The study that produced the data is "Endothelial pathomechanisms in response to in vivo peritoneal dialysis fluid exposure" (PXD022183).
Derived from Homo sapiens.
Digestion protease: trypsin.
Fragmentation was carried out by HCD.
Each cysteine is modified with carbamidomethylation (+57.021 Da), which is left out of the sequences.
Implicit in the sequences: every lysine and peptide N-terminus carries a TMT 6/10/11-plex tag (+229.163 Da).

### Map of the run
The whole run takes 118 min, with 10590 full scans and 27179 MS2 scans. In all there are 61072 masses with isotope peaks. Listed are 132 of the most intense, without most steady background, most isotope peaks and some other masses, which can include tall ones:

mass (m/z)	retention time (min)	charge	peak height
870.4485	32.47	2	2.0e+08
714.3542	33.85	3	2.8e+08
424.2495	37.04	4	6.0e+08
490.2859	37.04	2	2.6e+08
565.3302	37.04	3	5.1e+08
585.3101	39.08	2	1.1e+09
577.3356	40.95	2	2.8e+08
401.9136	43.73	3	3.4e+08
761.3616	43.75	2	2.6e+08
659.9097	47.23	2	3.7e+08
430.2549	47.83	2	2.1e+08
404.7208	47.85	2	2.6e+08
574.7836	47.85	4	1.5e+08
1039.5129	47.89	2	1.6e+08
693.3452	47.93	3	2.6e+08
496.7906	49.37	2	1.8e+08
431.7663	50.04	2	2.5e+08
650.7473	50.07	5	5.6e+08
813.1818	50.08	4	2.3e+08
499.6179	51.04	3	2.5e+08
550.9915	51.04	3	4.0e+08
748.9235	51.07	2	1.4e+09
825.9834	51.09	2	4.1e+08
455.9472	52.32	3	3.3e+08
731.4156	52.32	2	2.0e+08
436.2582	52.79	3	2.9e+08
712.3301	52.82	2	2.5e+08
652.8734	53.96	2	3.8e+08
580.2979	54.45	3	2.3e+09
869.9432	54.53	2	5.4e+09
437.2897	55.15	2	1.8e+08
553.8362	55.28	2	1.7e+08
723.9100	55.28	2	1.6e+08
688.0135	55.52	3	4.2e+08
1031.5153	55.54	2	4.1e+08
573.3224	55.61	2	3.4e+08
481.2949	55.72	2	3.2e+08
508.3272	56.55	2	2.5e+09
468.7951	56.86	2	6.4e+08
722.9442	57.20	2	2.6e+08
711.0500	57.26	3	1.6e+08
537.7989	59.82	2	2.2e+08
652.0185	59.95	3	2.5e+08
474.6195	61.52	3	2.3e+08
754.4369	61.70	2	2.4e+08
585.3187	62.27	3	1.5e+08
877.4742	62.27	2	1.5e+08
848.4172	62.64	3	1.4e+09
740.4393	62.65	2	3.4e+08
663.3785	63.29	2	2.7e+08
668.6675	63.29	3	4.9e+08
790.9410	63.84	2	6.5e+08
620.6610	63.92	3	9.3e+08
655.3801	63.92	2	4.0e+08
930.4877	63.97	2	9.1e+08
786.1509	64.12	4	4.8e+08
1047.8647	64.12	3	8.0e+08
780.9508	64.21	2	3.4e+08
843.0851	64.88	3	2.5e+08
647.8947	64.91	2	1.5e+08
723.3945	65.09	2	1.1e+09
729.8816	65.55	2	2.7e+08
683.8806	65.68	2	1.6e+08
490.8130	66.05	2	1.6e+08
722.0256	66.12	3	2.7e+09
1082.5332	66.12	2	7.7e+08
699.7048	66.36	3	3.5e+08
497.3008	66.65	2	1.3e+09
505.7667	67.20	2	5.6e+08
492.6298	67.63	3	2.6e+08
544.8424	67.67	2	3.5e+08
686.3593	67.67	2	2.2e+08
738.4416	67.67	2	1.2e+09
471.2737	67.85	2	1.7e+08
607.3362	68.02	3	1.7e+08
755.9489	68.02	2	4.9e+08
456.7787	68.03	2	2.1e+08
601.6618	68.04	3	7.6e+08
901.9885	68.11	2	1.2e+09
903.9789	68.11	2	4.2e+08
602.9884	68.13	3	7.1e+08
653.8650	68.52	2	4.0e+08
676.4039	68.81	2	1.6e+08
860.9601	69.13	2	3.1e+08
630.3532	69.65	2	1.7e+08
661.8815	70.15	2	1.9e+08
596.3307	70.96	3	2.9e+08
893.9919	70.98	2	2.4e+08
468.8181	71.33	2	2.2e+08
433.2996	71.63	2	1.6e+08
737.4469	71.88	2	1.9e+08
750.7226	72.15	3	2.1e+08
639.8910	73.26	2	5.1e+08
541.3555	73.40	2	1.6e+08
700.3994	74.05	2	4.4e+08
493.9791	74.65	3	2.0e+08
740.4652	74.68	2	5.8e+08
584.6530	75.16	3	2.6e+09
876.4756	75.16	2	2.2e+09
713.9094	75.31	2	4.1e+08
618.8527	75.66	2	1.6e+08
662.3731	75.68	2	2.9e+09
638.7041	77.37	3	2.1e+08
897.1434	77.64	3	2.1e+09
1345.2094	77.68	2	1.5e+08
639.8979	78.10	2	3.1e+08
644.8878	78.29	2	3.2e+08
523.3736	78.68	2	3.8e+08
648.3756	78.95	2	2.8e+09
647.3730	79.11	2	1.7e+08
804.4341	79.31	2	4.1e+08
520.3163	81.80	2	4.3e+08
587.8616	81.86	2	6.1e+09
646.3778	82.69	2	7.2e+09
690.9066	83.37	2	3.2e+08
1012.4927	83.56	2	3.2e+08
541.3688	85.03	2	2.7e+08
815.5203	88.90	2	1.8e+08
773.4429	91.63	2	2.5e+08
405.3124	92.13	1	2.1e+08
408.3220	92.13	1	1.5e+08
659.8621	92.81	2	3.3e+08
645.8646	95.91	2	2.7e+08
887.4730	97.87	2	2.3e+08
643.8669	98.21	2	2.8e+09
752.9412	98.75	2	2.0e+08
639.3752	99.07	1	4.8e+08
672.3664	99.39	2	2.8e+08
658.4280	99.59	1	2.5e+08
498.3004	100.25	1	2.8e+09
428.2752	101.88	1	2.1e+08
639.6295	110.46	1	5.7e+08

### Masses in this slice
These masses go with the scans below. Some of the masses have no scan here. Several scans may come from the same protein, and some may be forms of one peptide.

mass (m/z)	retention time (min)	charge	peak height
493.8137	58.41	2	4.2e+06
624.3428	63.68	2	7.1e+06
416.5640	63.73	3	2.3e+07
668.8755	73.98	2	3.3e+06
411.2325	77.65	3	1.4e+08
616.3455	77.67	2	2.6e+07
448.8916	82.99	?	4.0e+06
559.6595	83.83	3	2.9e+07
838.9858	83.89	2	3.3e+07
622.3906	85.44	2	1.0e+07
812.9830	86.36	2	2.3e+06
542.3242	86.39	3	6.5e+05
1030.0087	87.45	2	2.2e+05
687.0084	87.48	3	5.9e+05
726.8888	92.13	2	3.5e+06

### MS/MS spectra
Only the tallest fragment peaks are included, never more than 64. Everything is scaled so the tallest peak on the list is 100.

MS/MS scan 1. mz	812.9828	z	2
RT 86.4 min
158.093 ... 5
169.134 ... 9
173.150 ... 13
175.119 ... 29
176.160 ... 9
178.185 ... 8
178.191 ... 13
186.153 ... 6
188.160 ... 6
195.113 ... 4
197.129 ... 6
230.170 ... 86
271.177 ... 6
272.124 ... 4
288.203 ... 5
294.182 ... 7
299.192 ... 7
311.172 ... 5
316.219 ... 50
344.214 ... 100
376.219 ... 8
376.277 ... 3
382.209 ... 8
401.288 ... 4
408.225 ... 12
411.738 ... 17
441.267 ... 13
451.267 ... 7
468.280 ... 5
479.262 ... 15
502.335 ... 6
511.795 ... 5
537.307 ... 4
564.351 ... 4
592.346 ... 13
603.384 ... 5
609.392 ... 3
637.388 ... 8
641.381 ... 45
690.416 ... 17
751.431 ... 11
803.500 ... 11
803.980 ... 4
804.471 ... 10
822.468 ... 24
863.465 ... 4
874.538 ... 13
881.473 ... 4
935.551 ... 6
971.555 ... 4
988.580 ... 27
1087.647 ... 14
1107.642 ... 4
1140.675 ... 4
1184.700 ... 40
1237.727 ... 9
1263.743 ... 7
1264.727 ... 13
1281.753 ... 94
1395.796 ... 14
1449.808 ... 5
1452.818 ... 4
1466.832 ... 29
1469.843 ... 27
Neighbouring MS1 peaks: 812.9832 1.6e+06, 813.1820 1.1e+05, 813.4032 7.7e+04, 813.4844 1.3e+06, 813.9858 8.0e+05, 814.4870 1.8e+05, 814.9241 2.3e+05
Peptide: NPPVNAISTTLLR (99%)
Source protein: Peroxisomal bifunctional enzyme (EHHADH, Q08426)
What each peak is:
| m/z | ion |
|---|---|
| 158.093 | y1-NH3 |
| 169.134 | int. PV-CO |
| 175.119 | y1 |
| 195.113 | int. PP |
| 197.129 | int. PV |
| 230.170 | intact tag |
| 271.177 | y2-NH3 |
| 288.203 | y2 |
| 294.182 | int. PPV |
| 311.172 | int. PVN |
| 316.219 | a1 |
| 344.214 | b1 |
| 382.209 | int. PVNA |
| 401.288 | y3 |
| 408.225 | int. PPVN |
| 441.267 | b2 |
| 479.262 | int. PPVNA |
| 502.335 | y4 |
| 592.346 | int. PPVNAI |
| 603.384 | y5 |
| 609.392 | a4 |
| 637.388 | b4 |
| 641.381 | y12++ |
| 690.416 | y6 |
| 751.431 | b5 |
| 803.500 | y7 |
| 803.980 | precursor-H2O++ |
| 804.471 | precursor-NH3++ |
| 822.468 | b6 |
| 874.538 | y8 |
| 935.551 | b7 |
| 971.555 | y9-NH3 |
| 988.580 | y9 |
| 1087.647 | y10 |
| 1184.700 | y11 |
| 1263.743 | y12-H2O |
| 1264.727 | y12-NH3 |
| 1281.753 | y12 |

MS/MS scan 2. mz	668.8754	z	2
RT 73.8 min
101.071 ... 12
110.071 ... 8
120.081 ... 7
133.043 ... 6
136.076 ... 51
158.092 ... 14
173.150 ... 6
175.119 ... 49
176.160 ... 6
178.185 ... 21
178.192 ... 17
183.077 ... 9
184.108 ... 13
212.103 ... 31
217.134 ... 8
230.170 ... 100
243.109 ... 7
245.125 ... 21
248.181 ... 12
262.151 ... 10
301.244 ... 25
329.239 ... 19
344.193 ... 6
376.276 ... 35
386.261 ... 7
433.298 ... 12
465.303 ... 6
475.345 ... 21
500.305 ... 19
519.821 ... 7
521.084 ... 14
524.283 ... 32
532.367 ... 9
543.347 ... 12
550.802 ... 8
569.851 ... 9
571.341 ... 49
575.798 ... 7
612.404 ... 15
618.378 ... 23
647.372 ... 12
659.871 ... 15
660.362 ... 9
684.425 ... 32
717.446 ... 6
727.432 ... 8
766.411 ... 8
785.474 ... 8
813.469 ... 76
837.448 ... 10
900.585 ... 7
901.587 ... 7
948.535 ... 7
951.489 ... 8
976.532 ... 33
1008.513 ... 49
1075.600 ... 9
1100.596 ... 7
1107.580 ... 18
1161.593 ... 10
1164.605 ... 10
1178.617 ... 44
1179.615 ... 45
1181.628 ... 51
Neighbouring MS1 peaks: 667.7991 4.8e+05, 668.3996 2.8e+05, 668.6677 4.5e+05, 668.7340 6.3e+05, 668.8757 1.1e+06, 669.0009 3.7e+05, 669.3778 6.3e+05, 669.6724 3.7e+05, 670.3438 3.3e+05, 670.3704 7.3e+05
Peptide: VGNALEYVSR (99%)
Source protein: Collagen alpha-3(VI) chain (COL6A3, P12111)
What each peak is:
| m/z | ion |
|---|---|
| 136.076 | imm Y |
| 158.092 | y1-NH3 |
| 175.119 | y1 |
| 230.170 | intact tag |
| 243.109 | int. GNA |
| 245.125 | y2-NH3 |
| 262.151 | y2 |
| 301.244 | a1 |
| 329.239 | b1 |
| 344.193 | y3-NH3 |
| 386.261 | b2 |
| 500.305 | b3 |
| 524.283 | y4 |
| 543.347 | a4 |
| 571.341 | b4 |
| 659.871 | precursor-H2O++ |
| 660.362 | precursor-NH3++ |
| 684.425 | b5 |
| 766.411 | y6 |
| 785.474 | a6 |
| 813.469 | b6 |
| 837.448 | y7 |
| 948.535 | a7 |
| 951.489 | y8 |
| 976.532 | b7 |
| 1008.513 | y9 |
| 1075.600 | b8 |

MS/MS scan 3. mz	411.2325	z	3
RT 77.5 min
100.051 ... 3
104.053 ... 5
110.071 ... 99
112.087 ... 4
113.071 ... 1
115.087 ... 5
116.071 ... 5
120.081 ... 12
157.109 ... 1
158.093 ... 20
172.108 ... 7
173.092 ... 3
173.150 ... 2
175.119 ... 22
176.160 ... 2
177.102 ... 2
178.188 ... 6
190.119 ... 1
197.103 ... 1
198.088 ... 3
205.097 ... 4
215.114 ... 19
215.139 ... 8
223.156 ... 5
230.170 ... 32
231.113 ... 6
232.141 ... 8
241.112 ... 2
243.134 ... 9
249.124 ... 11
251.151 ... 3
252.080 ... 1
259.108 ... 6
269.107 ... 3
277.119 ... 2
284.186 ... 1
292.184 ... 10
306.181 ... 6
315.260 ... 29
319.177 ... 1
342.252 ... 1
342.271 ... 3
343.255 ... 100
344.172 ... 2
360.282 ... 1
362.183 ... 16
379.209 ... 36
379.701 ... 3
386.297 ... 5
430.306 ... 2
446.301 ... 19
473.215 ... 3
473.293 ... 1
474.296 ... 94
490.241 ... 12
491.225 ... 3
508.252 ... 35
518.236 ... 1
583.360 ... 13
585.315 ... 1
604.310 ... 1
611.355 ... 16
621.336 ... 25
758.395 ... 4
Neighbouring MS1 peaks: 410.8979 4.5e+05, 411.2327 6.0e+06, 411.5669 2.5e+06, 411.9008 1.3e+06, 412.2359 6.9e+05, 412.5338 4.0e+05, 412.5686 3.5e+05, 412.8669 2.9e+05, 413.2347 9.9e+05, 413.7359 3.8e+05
Peptide: LMHLEFGR (99%)
Source protein: Collagen alpha-3(VI) chain (COL6A3, P12111)
What each peak is:
| m/z | ion |
|---|---|
| 104.053 | imm M |
| 110.071 | imm H |
| 112.087 | imm R-NH3 |
| 120.081 | imm F |
| 157.109 | y1-H2O |
| 158.093 | y1-NH3 |
| 175.119 | y1 |
| 177.102 | int. FG-CO |
| 205.097 | int. FG |
| 215.114 | y2-NH3 |
| 215.139 | int. LE-CO |
| 223.156 | int. HL-CO |
| 230.170 | intact tag |
| 232.141 | y2 |
| 241.112 | int. MH-CO |
| 243.134 | int. LE |
| 249.124 | int. EF-CO |
| 251.151 | int. HL |
| 259.108 | int. EF-H2O |
| 269.107 | int. MH |
| 277.119 | int. EF |
| 306.181 | b3++ |
| 315.260 | a1 |
| 343.255 | b1 |
| 362.183 | y3-NH3 |
| 379.209 | y3 |
| 379.701 | y6++ |
| 446.301 | a2 |
| 474.296 | b2 |
| 490.241 | y4-H2O |
| 491.225 | y4-NH3 |
| 508.252 | y4 |
| 583.360 | a3 |
| 604.310 | y5-NH3 |
| 611.355 | b3 |
| 621.336 | y5 |
| 758.395 | y6 |

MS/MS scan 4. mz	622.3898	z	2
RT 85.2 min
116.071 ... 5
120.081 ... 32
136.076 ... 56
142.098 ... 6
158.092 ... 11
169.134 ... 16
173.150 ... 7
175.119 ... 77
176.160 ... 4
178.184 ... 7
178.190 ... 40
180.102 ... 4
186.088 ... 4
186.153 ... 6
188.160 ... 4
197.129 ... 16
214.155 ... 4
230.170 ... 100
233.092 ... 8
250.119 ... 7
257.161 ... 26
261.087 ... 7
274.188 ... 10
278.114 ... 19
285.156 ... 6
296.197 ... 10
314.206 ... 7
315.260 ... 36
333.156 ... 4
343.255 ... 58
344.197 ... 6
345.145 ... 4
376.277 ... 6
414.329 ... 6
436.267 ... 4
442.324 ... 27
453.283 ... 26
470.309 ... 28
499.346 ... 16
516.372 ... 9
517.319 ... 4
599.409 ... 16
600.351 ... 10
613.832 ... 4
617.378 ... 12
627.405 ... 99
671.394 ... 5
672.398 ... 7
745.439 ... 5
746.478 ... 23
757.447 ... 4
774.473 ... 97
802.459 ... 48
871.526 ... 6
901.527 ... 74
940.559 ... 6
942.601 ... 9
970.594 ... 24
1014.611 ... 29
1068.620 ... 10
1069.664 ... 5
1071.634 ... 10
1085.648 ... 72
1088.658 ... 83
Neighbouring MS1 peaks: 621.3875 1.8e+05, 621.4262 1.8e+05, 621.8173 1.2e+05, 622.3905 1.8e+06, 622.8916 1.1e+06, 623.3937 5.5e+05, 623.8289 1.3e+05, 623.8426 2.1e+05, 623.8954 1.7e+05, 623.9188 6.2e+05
Peptide: LVGQFPVVR (99%)
Source protein: Collagen alpha-3(VI) chain (COL6A3, P12111)
What each peak is:
| m/z | ion |
|---|---|
| 120.081 | imm F |
| 158.092 | y1-NH3 |
| 169.134 | int. PV-CO |
| 175.119 | y1 |
| 186.088 | int. GQ |
| 197.129 | int. PV |
| 230.170 | intact tag |
| 257.161 | y2-NH3 |
| 274.188 | y2 |
| 285.156 | int. VGQ |
| 296.197 | int. PVV |
| 315.260 | a1 |
| 333.156 | int. GQF |
| 343.255 | b1 |
| 344.197 | int. FPV |
| 414.329 | a2 |
| 442.324 | b2 |
| 453.283 | y4-NH3 |
| 470.309 | y4 |
| 499.346 | b3 |
| 599.409 | a4 |
| 600.351 | y5-NH3 |
| 617.378 | y5 |
| 627.405 | b4 |
| 745.439 | y6 |
| 746.478 | a5 |
| 757.447 | b5-NH3 |
| 774.473 | b5 |
| 802.459 | y7 |
| 871.526 | b6 |
| 901.527 | y8 |
| 942.601 | a7 |
| 970.594 | b7 |
| 1069.664 | b8 |

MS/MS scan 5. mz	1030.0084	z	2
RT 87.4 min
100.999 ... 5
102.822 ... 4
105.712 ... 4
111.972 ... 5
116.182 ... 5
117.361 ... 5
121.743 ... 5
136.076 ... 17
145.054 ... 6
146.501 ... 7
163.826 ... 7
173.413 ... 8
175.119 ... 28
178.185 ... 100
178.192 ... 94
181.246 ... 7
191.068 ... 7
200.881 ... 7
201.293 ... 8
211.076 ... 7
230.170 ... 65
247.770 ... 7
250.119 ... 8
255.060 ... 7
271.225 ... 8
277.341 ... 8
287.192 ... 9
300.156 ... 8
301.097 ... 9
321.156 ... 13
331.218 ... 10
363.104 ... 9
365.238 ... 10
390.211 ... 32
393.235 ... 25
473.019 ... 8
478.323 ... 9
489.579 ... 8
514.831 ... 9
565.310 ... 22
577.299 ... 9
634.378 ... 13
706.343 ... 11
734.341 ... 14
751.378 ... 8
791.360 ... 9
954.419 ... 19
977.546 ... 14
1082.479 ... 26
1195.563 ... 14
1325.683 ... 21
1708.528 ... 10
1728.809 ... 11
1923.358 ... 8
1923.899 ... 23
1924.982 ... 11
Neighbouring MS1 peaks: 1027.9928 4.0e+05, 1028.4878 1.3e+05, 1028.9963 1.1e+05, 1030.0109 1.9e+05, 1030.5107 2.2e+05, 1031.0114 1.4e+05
Peptide: TCNEGYQLLGEINYR (99%)
Source protein: Complement factor H (CFH, P08603)
What each peak is:
| m/z | ion |
|---|---|
| 136.076 | imm Y |
| 175.119 | y1 |
| 230.170 | intact tag |
| 300.156 | int. LGE |
| 321.156 | y2-NH3 |
| 331.218 | b1 |
| 565.310 | y4 |
| 577.299 | a3 |
| 706.343 | a4 |
| 734.341 | b4 |
| 751.378 | y6 |
| 791.360 | b5 |
| 954.419 | b6 |
| 977.546 | y8 |
| 1082.479 | b7 |
| 1195.563 | b8 |
| 1325.683 | y11 |
| 1728.809 | y14 |

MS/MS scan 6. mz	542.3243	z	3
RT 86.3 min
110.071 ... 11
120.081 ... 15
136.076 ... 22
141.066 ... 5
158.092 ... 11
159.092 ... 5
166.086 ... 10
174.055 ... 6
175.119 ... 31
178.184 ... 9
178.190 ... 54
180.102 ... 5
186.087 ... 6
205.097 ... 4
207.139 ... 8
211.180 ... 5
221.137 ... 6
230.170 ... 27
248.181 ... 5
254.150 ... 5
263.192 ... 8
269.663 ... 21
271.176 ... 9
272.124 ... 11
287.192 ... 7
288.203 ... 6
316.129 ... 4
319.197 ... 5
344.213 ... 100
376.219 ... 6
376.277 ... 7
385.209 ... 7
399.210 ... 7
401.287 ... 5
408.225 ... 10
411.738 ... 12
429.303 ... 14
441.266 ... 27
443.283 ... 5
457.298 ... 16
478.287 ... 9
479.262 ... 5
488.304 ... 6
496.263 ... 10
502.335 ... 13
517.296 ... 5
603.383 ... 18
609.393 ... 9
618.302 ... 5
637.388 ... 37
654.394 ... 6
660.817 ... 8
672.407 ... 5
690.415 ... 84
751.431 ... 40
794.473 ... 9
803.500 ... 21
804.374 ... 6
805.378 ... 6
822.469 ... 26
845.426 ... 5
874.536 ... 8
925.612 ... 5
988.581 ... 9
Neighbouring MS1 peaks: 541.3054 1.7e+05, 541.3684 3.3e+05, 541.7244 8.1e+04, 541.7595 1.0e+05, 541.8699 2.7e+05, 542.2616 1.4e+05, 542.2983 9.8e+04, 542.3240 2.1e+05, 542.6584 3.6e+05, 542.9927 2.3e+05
Same neutral mass as scan 1, in a different charge state and at about the same time. The peaks in common include scan 1's y2, y3, y4, y5, y6, y7, y8 and y9.
Peptide: NPPVNAISTTLLR (99%)
Source protein: Peroxisomal bifunctional enzyme (EHHADH, Q08426)
What each peak is:
| m/z | ion |
|---|---|
| 158.092 | y1-NH3 |
| 175.119 | y1 |
| 186.087 | int. NA |
| 230.170 | intact tag |
| 271.176 | y2-NH3 |
| 288.203 | y2 |
| 344.213 | b1 |
| 401.287 | y3 |
| 408.225 | int. PPVN |
| 441.266 | b2 |
| 479.262 | int. PPVNA |
| 502.335 | y4 |
| 603.383 | y5 |
| 609.393 | a4 |
| 637.388 | b4 |
| 672.407 | y6-H2O |
| 690.415 | y6 |
| 751.431 | b5 |
| 794.473 | a6 |
| 803.500 | y7 |
| 822.469 | b6 |
| 874.536 | y8 |
| 988.581 | y9 |

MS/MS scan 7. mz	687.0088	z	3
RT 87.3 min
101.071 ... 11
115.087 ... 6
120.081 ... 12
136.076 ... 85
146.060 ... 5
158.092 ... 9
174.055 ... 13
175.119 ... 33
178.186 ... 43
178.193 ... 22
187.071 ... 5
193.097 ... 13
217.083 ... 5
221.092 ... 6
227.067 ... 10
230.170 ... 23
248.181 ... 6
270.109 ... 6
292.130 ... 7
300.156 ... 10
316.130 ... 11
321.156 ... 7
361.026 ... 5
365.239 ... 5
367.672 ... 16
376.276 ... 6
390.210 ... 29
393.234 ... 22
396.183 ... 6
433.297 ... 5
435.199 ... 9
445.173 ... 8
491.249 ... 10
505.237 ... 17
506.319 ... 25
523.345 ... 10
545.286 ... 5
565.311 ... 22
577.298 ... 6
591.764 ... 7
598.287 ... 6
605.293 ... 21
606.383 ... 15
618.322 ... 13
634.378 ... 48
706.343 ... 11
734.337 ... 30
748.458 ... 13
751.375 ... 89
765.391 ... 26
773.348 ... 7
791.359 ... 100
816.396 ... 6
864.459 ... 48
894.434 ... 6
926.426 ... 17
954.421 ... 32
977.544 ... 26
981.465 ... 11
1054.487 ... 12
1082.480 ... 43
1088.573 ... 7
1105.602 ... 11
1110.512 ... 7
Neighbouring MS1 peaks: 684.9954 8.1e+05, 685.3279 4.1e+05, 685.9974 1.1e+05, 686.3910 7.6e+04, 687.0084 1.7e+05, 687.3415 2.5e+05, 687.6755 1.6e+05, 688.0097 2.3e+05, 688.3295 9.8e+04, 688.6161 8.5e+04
The same neutral mass as scan 5, at another charge and at about the same time. Recurring here: scan 5's b4, b5, b6, b7, y1, y4, y6 and y8.
Peptide: TCNEGYQLLGEINYR (99%)
Source protein: Complement factor H (CFH, P08603)
What each peak is:
| m/z | ion |
|---|---|
| 101.071 | imm Q |
| 136.076 | imm Y |
| 158.092 | y1-NH3 |
| 175.119 | y1 |
| 187.071 | int. EG |
| 193.097 | int. GY-CO |
| 221.092 | int. GY |
| 230.170 | intact tag |
| 292.130 | int. YQ |
| 300.156 | int. LGE |
| 321.156 | y2-NH3 |
| 435.199 | y3-NH3 |
| 491.249 | b2 |
| 565.311 | y4 |
| 577.298 | a3 |
| 605.293 | b3 |
| 706.343 | a4 |
| 734.337 | b4 |
| 751.375 | y6 |
| 773.348 | b5-H2O |
| 791.359 | b5 |
| 864.459 | y7 |
| 926.426 | a6 |
| 954.421 | b6 |
| 977.544 | y8 |
| 1054.487 | a7 |
| 1082.480 | b7 |
| 1088.573 | y9-NH3 |
| 1105.602 | y9 |

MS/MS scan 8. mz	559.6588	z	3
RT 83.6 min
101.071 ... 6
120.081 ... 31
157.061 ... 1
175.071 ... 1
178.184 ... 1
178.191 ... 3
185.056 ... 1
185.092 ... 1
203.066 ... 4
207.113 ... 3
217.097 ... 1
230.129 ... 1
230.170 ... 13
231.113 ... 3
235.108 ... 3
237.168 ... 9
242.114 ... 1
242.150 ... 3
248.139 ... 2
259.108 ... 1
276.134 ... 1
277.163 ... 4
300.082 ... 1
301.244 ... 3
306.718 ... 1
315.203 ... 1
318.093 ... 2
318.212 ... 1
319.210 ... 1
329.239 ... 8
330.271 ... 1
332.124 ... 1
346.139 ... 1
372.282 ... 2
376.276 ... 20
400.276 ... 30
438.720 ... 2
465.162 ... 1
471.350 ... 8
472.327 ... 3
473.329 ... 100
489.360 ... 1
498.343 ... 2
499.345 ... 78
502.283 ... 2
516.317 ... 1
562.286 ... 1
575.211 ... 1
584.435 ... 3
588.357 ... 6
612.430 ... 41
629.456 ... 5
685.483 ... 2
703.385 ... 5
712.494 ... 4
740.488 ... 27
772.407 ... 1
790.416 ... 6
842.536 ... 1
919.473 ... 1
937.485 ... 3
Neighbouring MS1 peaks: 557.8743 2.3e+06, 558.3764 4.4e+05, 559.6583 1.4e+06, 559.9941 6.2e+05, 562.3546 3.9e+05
Peptide: VAVIQFSDDPK (99%)
Source protein: Collagen alpha-3(VI) chain (COL6A3, P12111)
What each peak is:
| m/z | ion |
|---|---|
| 101.071 | imm Q |
| 120.081 | imm F |
| 175.071 | int. SD-CO |
| 185.056 | int. SD-H2O |
| 203.066 | int. SD |
| 207.113 | int. FS-CO |
| 217.097 | int. FS-H2O |
| 230.170 | intact tag |
| 235.108 | int. FS |
| 237.168 | y2++ |
| 242.150 | int. IQ |
| 248.139 | int. QF-CO |
| 276.134 | int. QF |
| 300.082 | int. SDD-H2O |
| 301.244 | a1 |
| 318.093 | int. SDD |
| 329.239 | b1 |
| 372.282 | a2 |
| 376.276 | y1 |
| 400.276 | b2 |
| 465.162 | int. FSDD |
| 471.350 | a3 |
| 473.329 | y2 |
| 499.345 | b3 |
| 584.435 | a4 |
| 588.357 | y3 |
| 612.430 | b4 |
| 703.385 | y4 |
| 712.494 | a5 |
| 740.488 | b5 |
| 772.407 | y5-H2O |
| 790.416 | y5 |
| 919.473 | y6-H2O |
| 937.485 | y6 |

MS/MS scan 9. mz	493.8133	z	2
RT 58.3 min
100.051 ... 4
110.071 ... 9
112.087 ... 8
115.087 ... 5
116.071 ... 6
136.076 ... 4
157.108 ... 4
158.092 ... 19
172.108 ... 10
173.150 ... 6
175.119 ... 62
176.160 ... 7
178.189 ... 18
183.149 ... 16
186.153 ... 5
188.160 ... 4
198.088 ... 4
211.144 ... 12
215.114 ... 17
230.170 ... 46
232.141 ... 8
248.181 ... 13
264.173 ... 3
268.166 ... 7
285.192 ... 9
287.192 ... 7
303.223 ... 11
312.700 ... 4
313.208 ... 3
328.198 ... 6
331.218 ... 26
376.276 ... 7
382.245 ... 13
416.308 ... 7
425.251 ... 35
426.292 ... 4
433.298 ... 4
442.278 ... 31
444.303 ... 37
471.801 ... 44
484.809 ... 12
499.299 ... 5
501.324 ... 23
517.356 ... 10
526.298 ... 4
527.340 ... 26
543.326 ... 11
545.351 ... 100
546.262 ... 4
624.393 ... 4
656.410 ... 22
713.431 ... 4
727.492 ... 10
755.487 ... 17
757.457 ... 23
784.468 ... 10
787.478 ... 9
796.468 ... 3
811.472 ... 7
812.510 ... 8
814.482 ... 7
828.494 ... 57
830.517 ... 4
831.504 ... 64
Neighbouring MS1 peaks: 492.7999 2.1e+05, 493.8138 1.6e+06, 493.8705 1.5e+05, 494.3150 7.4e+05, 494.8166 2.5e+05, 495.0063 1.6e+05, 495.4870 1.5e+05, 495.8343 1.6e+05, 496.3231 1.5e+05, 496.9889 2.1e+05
Peptide: TLTPLGR (98%)
Source protein: Serine/threonine-protein phosphatase PGAM5, mitochondrial (PGAM5, Q96HS1)
What each peak is:
| m/z | ion |
|---|---|
| 112.087 | imm R-NH3 |
| 157.108 | y1-H2O |
| 158.092 | y1-NH3 |
| 175.119 | y1 |
| 183.149 | int. PL-CO |
| 211.144 | int. PL |
| 215.114 | y2-NH3 |
| 230.170 | intact tag |
| 232.141 | y2 |
| 268.166 | int. PLG |
| 303.223 | a1 |
| 328.198 | y3-NH3 |
| 331.218 | b1 |
| 416.308 | a2 |
| 425.251 | y4-NH3 |
| 426.292 | b2-H2O |
| 442.278 | y4 |
| 444.303 | b2 |
| 484.809 | precursor-H2O++ |
| 517.356 | a3 |
| 526.298 | y5-NH3 |
| 527.340 | b3-H2O |
| 543.326 | y5 |
| 545.351 | b3 |
| 624.393 | b4-H2O |
| 656.410 | y6 |
| 727.492 | a5 |
| 755.487 | b5 |
| 812.510 | b6 |

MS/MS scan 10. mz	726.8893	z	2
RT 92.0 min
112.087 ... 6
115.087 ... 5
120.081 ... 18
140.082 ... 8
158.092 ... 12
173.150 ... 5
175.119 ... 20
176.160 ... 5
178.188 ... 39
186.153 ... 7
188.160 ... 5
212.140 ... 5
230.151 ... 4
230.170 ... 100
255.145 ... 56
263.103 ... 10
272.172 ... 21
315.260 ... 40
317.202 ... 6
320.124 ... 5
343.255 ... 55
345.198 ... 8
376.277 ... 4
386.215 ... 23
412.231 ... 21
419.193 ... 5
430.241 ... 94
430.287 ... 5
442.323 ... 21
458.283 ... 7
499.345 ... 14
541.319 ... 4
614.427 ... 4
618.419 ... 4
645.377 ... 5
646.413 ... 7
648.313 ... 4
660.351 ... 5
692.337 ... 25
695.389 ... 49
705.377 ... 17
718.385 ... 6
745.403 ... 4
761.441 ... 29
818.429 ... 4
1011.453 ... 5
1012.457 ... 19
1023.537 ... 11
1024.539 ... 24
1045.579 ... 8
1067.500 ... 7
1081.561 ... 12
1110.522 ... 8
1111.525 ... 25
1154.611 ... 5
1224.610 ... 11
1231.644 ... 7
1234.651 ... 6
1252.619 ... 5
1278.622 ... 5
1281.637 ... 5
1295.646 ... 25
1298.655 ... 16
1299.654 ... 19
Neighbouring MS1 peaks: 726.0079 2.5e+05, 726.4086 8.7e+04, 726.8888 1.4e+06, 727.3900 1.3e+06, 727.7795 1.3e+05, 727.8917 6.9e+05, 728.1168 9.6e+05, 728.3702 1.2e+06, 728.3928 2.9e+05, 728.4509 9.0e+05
Peptide: IVGFDFDGTPR (99%)
Source protein: Proteasome subunit alpha type-7 (PSMA7, O14818)
What each peak is:
| m/z | ion |
|---|---|
| 112.087 | imm R-NH3 |
| 120.081 | imm F |
| 158.092 | y1-NH3 |
| 175.119 | y1 |
| 230.170 | intact tag |
| 255.145 | y2-NH3 |
| 263.103 | int. FD |
| 272.172 | y2 |
| 315.260 | a1 |
| 320.124 | int. GFD |
| 343.255 | b1 |
| 412.231 | y4-H2O |
| 419.193 | int. VGFD |
| 430.241 | y4 |
| 442.323 | b2 |
| 499.345 | b3 |
| 618.419 | a4 |
| 646.413 | b4 |
| 692.337 | y6 |
| 761.441 | b5 |
| 1011.453 | y9 |
| 1023.537 | b7 |
| 1110.522 | y10 |

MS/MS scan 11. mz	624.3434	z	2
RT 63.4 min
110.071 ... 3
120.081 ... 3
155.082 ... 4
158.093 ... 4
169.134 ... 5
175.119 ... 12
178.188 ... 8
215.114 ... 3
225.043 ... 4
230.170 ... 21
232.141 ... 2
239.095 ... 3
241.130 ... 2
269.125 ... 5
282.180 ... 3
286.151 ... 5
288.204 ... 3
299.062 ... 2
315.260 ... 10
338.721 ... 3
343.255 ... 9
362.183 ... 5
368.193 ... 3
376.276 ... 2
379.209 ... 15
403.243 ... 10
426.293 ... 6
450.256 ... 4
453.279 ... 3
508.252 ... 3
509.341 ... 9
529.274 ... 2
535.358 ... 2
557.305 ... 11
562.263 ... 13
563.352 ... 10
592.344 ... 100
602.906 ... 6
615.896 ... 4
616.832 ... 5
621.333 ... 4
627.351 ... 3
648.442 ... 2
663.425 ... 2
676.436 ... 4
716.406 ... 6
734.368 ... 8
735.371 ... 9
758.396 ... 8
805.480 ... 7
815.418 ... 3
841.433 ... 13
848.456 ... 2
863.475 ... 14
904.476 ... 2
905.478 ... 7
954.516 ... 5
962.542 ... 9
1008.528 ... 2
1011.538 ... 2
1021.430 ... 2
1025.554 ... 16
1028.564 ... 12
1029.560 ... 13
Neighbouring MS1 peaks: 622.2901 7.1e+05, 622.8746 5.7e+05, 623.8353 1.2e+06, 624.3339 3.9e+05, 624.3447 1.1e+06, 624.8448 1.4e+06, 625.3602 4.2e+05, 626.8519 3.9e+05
Relative to scan 3, this peptide measures about 16.00 Da heavier. Recurring here: scan 3's b1, y1, y2, y3, y4, y5 and y6. Moved by the same mass: that scan's b3 to 627.351.
Peptide: LM(+15.99)HLEFGR (99%)
Source protein: Collagen alpha-3(VI) chain (COL6A3, P12111)
What each peak is:
| m/z | ion |
|---|---|
| 110.071 | imm H |
| 120.081 | imm F |
| 158.093 | y1-NH3 |
| 175.119 | y1 |
| 215.114 | y2-NH3 |
| 230.170 | intact tag |
| 232.141 | y2 |
| 315.260 | a1 |
| 343.255 | b1 |
| 362.183 | y3-NH3 |
| 379.209 | y3 |
| 426.293 | b2-CH4SO |
| 508.252 | y4 |
| 563.352 | b3-CH4SO |
| 592.344 | precursor-CH4SO++ |
| 621.333 | y5 |
| 627.351 | b3 |
| 676.436 | b4-CH4SO |
| 758.396 | y6 |
| 805.480 | b5-CH4SO |
| 841.433 | y7-CH4SO |

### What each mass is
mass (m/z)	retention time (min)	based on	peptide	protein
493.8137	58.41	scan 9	TLTPLGR	PGAM5
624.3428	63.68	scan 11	LM(+15.99)HLEFGR	COL6A3
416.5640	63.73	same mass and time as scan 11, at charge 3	LM(+15.99)HLEFGR	COL6A3
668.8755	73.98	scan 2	VGNALEYVSR	COL6A3
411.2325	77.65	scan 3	LMHLEFGR	COL6A3
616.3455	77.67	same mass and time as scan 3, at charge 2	LMHLEFGR	COL6A3
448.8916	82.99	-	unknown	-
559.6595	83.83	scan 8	VAVIQFSDDPK	COL6A3
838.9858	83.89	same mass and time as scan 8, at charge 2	VAVIQFSDDPK	COL6A3
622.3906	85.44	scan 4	LVGQFPVVR	COL6A3
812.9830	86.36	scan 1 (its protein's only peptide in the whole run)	NPPVNAISTTLLR	EHHADH (rests on one peptide)
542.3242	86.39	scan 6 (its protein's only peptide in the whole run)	NPPVNAISTTLLR	EHHADH (rests on one peptide)
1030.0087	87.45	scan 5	TCNEGYQLLGEINYR	CFH
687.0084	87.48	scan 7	TCNEGYQLLGEINYR	CFH
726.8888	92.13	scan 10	IVGFDFDGTPR	PSMA7

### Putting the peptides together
- Scans 2, 3, 4, 8 and 11: 4 peptides of Collagen alpha-3(VI) chain (COL6A3, P12111). These scans cover residues 848-856, 1271-1281, 1312-1321 and 1991-1998 of its 3177 residues.